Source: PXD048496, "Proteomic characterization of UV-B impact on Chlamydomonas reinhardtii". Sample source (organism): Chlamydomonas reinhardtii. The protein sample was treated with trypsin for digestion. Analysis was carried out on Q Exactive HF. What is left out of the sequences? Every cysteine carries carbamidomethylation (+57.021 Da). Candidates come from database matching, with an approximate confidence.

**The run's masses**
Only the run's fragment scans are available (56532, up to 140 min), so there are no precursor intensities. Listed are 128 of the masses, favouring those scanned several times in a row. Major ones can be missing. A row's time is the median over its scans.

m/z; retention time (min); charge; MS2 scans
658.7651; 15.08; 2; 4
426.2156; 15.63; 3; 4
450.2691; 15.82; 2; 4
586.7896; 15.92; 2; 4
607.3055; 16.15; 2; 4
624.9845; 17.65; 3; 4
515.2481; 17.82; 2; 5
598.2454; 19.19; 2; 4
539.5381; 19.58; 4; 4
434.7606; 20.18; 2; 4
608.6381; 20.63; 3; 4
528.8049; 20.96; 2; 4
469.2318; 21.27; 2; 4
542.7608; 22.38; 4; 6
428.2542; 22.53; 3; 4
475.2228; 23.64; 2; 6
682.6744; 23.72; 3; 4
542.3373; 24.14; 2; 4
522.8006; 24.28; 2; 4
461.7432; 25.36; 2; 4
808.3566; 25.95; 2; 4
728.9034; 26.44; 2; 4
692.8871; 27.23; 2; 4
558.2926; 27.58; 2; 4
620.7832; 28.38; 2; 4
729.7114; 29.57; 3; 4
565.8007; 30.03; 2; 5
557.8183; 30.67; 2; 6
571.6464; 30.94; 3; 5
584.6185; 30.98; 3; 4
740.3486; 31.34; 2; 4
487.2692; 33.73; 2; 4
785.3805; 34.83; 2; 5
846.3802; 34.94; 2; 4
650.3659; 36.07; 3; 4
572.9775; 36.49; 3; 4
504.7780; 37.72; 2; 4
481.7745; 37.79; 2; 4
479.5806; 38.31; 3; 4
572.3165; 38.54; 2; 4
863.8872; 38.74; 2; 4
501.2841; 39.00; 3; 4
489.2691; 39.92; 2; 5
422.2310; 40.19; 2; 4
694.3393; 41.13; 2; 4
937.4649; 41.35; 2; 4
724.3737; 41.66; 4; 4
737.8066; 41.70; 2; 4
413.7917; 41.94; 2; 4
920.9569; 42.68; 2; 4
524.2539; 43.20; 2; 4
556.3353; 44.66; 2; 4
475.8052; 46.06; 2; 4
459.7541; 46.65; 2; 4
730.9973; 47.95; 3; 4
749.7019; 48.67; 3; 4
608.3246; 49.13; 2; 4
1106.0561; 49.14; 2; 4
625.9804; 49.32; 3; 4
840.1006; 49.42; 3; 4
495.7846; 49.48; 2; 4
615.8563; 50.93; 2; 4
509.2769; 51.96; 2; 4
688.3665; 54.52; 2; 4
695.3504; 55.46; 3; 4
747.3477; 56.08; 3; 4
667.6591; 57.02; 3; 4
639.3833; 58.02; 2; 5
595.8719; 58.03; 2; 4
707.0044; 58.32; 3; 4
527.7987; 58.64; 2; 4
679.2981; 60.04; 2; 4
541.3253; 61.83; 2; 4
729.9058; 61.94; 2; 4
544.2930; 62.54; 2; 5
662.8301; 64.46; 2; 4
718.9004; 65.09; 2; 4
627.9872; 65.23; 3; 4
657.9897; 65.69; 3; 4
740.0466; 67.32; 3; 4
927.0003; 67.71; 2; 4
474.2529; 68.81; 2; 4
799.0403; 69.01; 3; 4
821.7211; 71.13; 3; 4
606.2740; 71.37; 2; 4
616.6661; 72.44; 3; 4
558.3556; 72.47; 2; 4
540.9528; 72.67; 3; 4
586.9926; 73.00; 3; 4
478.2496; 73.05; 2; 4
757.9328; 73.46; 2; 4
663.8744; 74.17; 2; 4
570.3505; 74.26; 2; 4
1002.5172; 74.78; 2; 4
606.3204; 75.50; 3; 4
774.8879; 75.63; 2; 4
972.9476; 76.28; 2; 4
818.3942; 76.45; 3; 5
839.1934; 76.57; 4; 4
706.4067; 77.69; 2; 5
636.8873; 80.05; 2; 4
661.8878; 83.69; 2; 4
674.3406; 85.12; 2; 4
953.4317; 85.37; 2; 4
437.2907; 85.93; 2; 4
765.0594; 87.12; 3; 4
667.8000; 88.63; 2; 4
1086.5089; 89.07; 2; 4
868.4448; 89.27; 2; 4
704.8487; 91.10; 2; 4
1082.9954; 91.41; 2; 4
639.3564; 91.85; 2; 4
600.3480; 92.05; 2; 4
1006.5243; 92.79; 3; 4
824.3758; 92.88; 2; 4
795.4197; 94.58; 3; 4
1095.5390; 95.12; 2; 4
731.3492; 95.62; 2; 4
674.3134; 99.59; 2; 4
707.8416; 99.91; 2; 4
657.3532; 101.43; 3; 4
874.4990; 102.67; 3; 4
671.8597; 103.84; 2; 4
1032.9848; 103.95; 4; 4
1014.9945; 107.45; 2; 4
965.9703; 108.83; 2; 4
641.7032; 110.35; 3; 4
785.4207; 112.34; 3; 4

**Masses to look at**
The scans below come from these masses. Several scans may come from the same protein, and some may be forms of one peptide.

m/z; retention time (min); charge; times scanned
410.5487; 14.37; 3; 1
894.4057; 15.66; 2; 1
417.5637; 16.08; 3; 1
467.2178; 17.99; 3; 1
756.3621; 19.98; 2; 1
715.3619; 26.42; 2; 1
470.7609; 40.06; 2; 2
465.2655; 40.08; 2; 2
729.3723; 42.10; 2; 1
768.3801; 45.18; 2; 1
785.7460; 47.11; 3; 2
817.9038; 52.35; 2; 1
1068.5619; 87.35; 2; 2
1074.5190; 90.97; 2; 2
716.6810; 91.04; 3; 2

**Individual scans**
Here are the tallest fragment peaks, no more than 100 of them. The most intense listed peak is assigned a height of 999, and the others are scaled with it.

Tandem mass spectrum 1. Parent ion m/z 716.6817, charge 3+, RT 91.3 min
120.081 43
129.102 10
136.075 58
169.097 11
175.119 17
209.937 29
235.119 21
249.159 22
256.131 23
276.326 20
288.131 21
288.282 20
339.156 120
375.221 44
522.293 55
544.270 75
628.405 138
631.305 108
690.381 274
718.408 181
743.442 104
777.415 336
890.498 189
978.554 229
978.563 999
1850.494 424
Sequence: ASFNNIEDGFYISPAFLDK (90%)
Protein: Ribulose bisphosphate carboxylase/oxygenase activase, chloroplastic (P23489)
Peak labels:
375.221,y3
522.293,y4
690.381,y6
777.415,y7
890.498,y8
129.102,y1-H2O
288.131,b3-H2O
256.131,internal SPA
120.081,imm(F)
136.075,imm(Y)

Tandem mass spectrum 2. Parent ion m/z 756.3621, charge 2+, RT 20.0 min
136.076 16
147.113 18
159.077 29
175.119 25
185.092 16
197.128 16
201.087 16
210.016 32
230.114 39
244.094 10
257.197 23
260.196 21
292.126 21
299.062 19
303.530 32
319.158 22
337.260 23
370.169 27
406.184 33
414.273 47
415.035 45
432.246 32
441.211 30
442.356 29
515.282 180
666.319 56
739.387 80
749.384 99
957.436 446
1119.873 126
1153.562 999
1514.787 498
Sequence: TGAEPVYQENFTR (98%)
Protein: Uncharacterized protein (CHLRE_16g676550v5, A0A2K3CVC7)
Peak labels:
175.119,y1
666.319,y5
957.436,y7
1153.562,y9
159.077,b2
230.114,b3
197.128,internal PV
201.087,internal AE
244.094,internal EN
136.076,imm(Y)

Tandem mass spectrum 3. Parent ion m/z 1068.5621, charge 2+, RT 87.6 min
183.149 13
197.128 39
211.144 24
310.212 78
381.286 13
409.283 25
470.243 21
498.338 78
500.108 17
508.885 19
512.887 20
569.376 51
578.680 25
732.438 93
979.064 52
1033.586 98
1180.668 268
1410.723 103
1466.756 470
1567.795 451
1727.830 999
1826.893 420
Sequence: VPIVCTGNDFSTLYAPLIR (99%)
Protein: Ribulose bisphosphate carboxylase/oxygenase activase, chloroplastic (P23489)
Peak labels:
498.338,y4
569.376,y5
732.438,y6
1033.586,y9
1180.668,y10
1466.756,y13
1567.795,y14
1727.830,y15
1826.893,y16
197.128,b2
310.212,b3
409.283,b4
381.286,a4
183.149,internal PI-CO
211.144,internal PI
470.243,internal PIVC

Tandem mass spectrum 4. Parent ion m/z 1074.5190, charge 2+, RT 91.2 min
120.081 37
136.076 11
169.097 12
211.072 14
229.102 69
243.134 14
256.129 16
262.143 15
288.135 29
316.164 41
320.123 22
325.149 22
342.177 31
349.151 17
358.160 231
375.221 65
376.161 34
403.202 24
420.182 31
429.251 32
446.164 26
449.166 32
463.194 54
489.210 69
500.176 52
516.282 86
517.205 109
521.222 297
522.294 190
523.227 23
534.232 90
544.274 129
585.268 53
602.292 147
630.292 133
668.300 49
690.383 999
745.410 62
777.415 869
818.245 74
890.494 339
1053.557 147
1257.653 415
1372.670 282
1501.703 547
The same neutral mass as scan 1, in a different charge state and at about the same time. Recurring here: that scan's y3, y4, y6, y7 and y8.
Sequence: ASFNNIEDGFYISPAFLDK (99%)
Protein: Ribulose bisphosphate carboxylase/oxygenase activase, chloroplastic (P23489)
Peak labels:
262.143,y2
375.221,y3
522.294,y4
690.383,y6
777.415,y7
890.494,y8
1053.557,y9
1257.653,y11
1372.670,y12
1501.703,y13
420.182,b4
534.232,b5
288.135,b3-H2O
517.205,b5-NH3
630.292,b6-NH3
169.097,internal PA
243.134,internal IE
256.129,internal SPA
316.164,internal PAF
320.123,internal DGF
342.177,internal NNI
349.151,internal SFN
358.160,internal IED
376.161,internal FNN
429.251,internal PAFL
449.166,internal EDGF
463.194,internal SFNN
544.274,internal PAFLD
120.081,imm(F)
136.076,imm(Y)

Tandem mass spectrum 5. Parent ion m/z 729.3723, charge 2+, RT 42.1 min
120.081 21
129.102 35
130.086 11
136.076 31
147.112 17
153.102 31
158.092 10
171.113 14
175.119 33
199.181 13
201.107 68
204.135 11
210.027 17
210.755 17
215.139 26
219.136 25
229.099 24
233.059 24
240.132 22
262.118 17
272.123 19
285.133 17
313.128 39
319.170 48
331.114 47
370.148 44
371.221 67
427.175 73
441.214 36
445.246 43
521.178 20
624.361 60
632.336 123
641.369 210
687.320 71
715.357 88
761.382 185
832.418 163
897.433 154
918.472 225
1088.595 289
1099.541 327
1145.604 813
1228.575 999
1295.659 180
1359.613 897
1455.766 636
Sequence: [+27.9949]-HFGGINYPVGGVGR (85%); or something else (15%)
Protein: prolycopene isomerase (CHLRE_16g651923v5, A0A2K3CSZ6)
Peak labels:
175.119,y1
445.246,y5
641.369,y7
918.472,y9
1088.595,y11
1145.604,y12
313.128,b2
370.148,b3
427.175,b4
158.092,y1-NH3
285.133,a2
262.118,internal FGG
120.081,imm(F)
136.076,imm(Y)

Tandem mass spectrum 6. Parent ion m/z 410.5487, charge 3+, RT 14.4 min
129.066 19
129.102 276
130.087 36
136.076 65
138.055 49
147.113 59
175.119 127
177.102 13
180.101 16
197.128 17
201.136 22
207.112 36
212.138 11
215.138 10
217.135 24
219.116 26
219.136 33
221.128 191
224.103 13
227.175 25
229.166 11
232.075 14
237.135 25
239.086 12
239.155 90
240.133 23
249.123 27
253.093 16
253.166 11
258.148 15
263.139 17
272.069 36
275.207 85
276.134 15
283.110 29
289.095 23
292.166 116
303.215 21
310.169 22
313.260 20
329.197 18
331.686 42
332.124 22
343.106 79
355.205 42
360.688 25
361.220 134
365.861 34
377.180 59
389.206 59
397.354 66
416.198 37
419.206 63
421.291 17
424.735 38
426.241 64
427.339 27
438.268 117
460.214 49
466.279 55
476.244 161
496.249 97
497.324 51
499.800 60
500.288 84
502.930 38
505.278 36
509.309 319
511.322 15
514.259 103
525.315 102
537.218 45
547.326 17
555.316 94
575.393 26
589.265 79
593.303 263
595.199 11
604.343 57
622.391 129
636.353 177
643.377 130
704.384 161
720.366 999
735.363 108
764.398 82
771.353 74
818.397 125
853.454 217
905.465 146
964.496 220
Sequence: TFQCALAYKK (99%)
Protein: Ribulose bisphosphate carboxylase/oxygenase activase, chloroplastic (P23489)
Peak labels:
147.113,y1
275.207,y2
438.268,y3
509.309,y4
622.391,y5
853.454,y7
249.123,b2
377.180,b3
537.218,b4
129.102,y1-H2O
130.087,y1-NH3
964.496,y8-NH3
221.128,a2
416.198,internal CALA
136.076,imm(Y)

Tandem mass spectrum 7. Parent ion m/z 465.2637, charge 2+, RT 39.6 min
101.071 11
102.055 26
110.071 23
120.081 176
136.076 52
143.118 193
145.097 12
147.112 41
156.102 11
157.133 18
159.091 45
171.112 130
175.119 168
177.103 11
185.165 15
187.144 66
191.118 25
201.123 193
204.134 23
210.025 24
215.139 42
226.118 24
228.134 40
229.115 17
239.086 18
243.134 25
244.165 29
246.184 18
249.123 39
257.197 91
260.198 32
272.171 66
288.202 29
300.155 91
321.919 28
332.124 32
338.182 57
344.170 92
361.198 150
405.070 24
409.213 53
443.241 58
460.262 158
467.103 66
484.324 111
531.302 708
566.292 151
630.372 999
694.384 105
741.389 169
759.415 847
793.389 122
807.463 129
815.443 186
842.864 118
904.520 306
Sequence: GLEVAVWR (99%)
Protein: prolycopene isomerase (CHLRE_16g651923v5, A0A2K3CSZ6)
Peak labels:
175.119,y1
361.198,y2
460.262,y3
531.302,y4
630.372,y5
759.415,y6
171.112,b2
300.155,b3
344.170,y2-NH3
443.241,y3-NH3
143.118,a2
215.139,internal LE-CO
243.134,internal LE
102.055,imm(E)
159.091,imm(W)

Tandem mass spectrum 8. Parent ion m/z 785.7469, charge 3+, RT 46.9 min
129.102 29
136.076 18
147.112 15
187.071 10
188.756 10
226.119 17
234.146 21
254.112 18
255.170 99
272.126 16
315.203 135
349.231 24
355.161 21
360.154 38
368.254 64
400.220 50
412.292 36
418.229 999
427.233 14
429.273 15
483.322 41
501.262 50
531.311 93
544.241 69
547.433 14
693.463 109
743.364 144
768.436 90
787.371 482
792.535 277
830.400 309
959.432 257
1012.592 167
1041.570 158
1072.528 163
Sequence: KLGIAPIVM[+15.9949]SAGELESGNAGEPAK (90%)
Protein: Ribulose bisphosphate carboxylase/oxygenase activase, chloroplastic (P23489)
Peak labels:
147.112,y1
315.203,y3
501.262,y5
743.364,y8
830.400,y9
959.432,y10
1072.528,y11
412.292,b4
483.322,b5
693.463,b7
792.535,b8
129.102,y1-H2O
355.161,internal AGEP

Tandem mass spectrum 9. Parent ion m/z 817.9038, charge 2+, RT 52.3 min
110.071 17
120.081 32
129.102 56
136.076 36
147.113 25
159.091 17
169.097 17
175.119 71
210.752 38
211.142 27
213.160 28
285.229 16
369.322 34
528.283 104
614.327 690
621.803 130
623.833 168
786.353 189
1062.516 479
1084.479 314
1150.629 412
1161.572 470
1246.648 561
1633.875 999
Sequence: unassigned

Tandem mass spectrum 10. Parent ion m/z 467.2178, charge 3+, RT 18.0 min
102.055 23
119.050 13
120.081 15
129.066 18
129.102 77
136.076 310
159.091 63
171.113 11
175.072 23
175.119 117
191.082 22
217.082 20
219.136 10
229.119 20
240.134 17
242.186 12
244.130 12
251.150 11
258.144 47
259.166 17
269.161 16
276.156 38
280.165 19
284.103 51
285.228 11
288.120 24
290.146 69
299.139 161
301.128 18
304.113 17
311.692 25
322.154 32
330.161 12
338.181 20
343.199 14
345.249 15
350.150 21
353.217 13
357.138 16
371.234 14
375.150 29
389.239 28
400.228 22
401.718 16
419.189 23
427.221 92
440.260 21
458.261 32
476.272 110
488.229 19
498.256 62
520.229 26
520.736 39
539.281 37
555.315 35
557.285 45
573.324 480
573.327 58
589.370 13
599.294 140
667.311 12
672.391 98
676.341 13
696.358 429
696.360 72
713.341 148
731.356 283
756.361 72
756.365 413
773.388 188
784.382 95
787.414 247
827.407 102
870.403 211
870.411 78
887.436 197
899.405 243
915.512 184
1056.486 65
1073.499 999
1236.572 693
Sequence: YYWNPTREDR (99%)
Protein: Ribulose bisphosphate carboxylase/oxygenase activase, chloroplastic (P23489)
Peak labels:
175.119,y1
290.146,y2
419.189,y3
676.341,y5
773.388,y6
887.436,y7
1073.499,y8
1236.572,y9
557.285,y4-H2O
330.161,y5-NH3++
756.365,y6-NH3
870.403,y7-NH3
1056.486,y8-NH3
299.139,a2
301.128,internal WN
322.154,internal YW-CO
350.150,internal YW
102.055,imm(E)
136.076,imm(Y)
159.091,imm(W)

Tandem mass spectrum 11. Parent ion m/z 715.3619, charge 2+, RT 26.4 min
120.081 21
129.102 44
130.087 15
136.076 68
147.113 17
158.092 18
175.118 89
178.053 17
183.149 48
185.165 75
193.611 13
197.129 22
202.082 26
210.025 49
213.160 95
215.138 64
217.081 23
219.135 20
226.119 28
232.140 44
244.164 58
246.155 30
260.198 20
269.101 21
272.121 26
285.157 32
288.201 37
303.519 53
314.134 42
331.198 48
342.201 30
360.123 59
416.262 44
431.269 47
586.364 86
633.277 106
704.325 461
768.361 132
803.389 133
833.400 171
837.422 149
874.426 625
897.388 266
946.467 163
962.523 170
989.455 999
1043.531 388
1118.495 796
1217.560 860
Sequence: LVVEDAVAEEEAR (99%)
Protein: Uncharacterized protein (CHLRE_16g676550v5, A0A2K3CVC7)
Peak labels:
175.118,y1
246.155,y2
633.277,y5
704.325,y6
803.389,y7
874.426,y8
989.455,y9
1118.495,y10
1217.560,y11
213.160,b2
158.092,y1-NH3
185.165,a2

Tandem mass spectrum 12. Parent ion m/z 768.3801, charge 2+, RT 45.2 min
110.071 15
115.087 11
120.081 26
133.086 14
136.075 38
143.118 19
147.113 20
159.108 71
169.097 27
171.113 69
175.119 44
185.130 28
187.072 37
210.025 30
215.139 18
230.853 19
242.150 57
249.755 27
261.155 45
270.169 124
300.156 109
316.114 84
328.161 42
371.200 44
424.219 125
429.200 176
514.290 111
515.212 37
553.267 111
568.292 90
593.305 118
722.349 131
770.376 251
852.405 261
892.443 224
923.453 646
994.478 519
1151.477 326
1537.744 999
Sequence: IGEELAAGIEEYGGK (99%)
Protein: prolycopene isomerase (CHLRE_16g651923v5, A0A2K3CSZ6)
Peak labels:
147.113,y1
261.155,y3
424.219,y4
553.267,y5
852.405,y8
923.453,y9
994.478,y10
171.113,b2
300.156,b3
429.200,b4
143.118,a2
185.130,internal LA
187.072,internal GE
242.150,internal AGI
316.114,internal GEE
136.075,imm(Y)

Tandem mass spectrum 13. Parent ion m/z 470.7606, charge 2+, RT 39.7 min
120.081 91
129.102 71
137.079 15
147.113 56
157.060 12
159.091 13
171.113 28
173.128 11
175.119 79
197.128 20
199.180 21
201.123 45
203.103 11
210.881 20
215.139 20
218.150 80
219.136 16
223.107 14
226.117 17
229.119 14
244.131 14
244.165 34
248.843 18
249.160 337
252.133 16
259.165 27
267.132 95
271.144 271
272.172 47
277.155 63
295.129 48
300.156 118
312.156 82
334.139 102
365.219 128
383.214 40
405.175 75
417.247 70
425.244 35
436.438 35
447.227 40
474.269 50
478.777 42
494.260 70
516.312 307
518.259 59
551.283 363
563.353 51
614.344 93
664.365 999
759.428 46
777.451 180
Sequence: YLLGEFAK (99%)
Protein: prolycopene isomerase (CHLRE_16g651923v5, A0A2K3CSZ6)
Peak labels:
147.113,y1
218.150,y2
365.219,y3
494.260,y4
551.283,y5
664.365,y6
777.451,y7
277.155,b2
129.102,y1-H2O
201.123,y2-NH3
249.160,a2
171.113,internal LG
300.156,internal LGE
334.139,internal GEF
405.175,internal GEFA
447.227,internal LGEF
120.081,imm(F)

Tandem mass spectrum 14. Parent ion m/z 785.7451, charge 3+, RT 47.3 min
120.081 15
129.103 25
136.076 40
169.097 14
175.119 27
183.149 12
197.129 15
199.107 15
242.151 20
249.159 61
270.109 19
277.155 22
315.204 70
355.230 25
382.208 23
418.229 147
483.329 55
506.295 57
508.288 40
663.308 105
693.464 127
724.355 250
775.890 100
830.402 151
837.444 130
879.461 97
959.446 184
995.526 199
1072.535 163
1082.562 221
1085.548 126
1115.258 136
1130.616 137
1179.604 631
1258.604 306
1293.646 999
The same precursor as scan 8 and at about the same time. Shared peaks include scan 8's b5, b7, y3, y9, y10 and y11.
Sequence: KLGIAPIVM[+15.9949]SAGELESGNAGEPAK (90%)
Protein: Ribulose bisphosphate carboxylase/oxygenase activase, chloroplastic (P23489)
Peak labels:
315.204,y3
830.402,y9
959.446,y10
1072.535,y11
1258.604,y13
483.329,b5
693.464,b7
129.103,y1-H2O
242.151,internal GIA
Probably mixed in: YLGGPSGTISESVFR (2+, m/z 785.40): y1 175.119, b2 277.155, y4 508.288, y7 837.444, y9 995.526, y11 1179.604, y13 1293.646

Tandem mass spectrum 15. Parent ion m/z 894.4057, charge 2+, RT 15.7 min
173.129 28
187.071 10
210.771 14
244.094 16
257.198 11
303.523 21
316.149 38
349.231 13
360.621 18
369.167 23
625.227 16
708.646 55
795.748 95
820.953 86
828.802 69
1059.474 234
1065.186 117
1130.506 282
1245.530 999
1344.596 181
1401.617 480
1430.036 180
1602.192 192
Sequence: SIDAGVDASDDQQD[-18.0106]ITR (10%); or SIDAGVDASDD[-18.0106]QQDITR (10%); or SIDAGVDASD[-18.0106]DQQDITR (10%); or something else (70%)
Protein: Ribulose bisphosphate carboxylase/oxygenase activase, chloroplastic (P23489), if the peptide is right
Peak labels, taking the likeliest candidate:
1059.474,y9
1130.506,y10
1245.530,y11
1344.596,y12
1401.617,y13
316.149,b3
173.129,a2
187.071,internal DA
244.094,internal DQ

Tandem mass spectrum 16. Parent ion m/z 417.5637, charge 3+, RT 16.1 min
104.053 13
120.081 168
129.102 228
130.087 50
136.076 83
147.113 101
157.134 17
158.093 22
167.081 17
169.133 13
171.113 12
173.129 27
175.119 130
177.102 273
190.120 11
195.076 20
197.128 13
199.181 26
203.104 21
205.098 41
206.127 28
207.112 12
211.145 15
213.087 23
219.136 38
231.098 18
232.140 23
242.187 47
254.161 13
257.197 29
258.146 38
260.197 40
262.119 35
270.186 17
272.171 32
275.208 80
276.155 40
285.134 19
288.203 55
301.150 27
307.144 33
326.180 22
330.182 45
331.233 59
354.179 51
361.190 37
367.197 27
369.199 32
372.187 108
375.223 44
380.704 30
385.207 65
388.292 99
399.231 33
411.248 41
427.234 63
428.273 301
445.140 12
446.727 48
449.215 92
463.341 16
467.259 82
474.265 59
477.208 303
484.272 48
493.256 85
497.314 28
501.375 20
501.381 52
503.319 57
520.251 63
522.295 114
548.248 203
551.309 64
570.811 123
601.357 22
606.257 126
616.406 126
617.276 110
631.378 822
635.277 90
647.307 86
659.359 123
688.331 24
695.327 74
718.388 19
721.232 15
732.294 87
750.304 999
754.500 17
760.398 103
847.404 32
Sequence: [+27.9949]-YREASDIIKK (85%); or something else (15%)
Protein: Ribulose bisphosphate carboxylase/oxygenase activase, chloroplastic (P23489)
Peak labels:
147.113,y1
275.208,y2
388.292,y3
501.375,y4
616.406,y5
477.208,b3
548.248,b4
635.277,b5
750.304,b6
129.102,y1-H2O
130.087,y1-NH3
257.197,y2-H2O
732.294,b6-H2O
449.215,a3
520.251,a4
136.076,imm(Y)

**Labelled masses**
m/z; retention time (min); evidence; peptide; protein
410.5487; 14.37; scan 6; TFQCALAYKK; Ribulose bisphosphate carboxylase/oxygenase activase, chloroplastic (P23489)
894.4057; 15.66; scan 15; SIDAGVDASDDQQD[-18.0106]ITR (only a guess); Ribulose bisphosphate carboxylase/oxygenase activase, chloroplastic (P23489), if the peptide is right
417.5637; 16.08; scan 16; [+27.9949]-YREASDIIKK; Ribulose bisphosphate carboxylase/oxygenase activase, chloroplastic (P23489)
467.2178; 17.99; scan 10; YYWNPTREDR; Ribulose bisphosphate carboxylase/oxygenase activase, chloroplastic (P23489)
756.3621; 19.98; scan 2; TGAEPVYQENFTR; Uncharacterized protein (A0A2K3CVC7)
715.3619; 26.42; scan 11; LVVEDAVAEEEAR; Uncharacterized protein (A0A2K3CVC7)
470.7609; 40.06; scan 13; YLLGEFAK; prolycopene isomerase (A0A2K3CSZ6)
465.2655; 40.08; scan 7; GLEVAVWR; prolycopene isomerase (A0A2K3CSZ6)
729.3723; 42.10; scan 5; [+27.9949]-HFGGINYPVGGVGR; prolycopene isomerase (A0A2K3CSZ6)
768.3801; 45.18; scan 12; IGEELAAGIEEYGGK; prolycopene isomerase (A0A2K3CSZ6)
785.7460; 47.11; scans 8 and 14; KLGIAPIVM[+15.9949]SAGELESGNAGEPAK; Ribulose bisphosphate carboxylase/oxygenase activase, chloroplastic (P23489)
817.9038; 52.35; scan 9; unknown; -
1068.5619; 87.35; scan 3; VPIVCTGNDFSTLYAPLIR; Ribulose bisphosphate carboxylase/oxygenase activase, chloroplastic (P23489)
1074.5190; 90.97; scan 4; ASFNNIEDGFYISPAFLDK; Ribulose bisphosphate carboxylase/oxygenase activase, chloroplastic (P23489)
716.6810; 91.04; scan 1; ASFNNIEDGFYISPAFLDK; Ribulose bisphosphate carboxylase/oxygenase activase, chloroplastic (P23489)

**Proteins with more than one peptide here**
- Scans 1, 3, 4, 6, 8, 10, 14 and 16: 6 peptides of Ribulose bisphosphate carboxylase/oxygenase activase, chloroplastic (P23489). These scans cover residues 95-113, 145-177, 183-192, 251-269 and 276-285 of its 408 residues. Scan 15 may belong here too.
- Scans 2 and 11: 2 peptides of Uncharacterized protein (CHLRE_16g676550v5, A0A2K3CVC7). These scans cover residues 121-133 and 233-245 of its 326 residues.
- Scans 5, 7, 12 and 13: 4 peptides of prolycopene isomerase (CHLRE_16g651923v5, A0A2K3CSZ6). These scans cover residues 188-195, 242-249 and 310-338 of its 614 residues.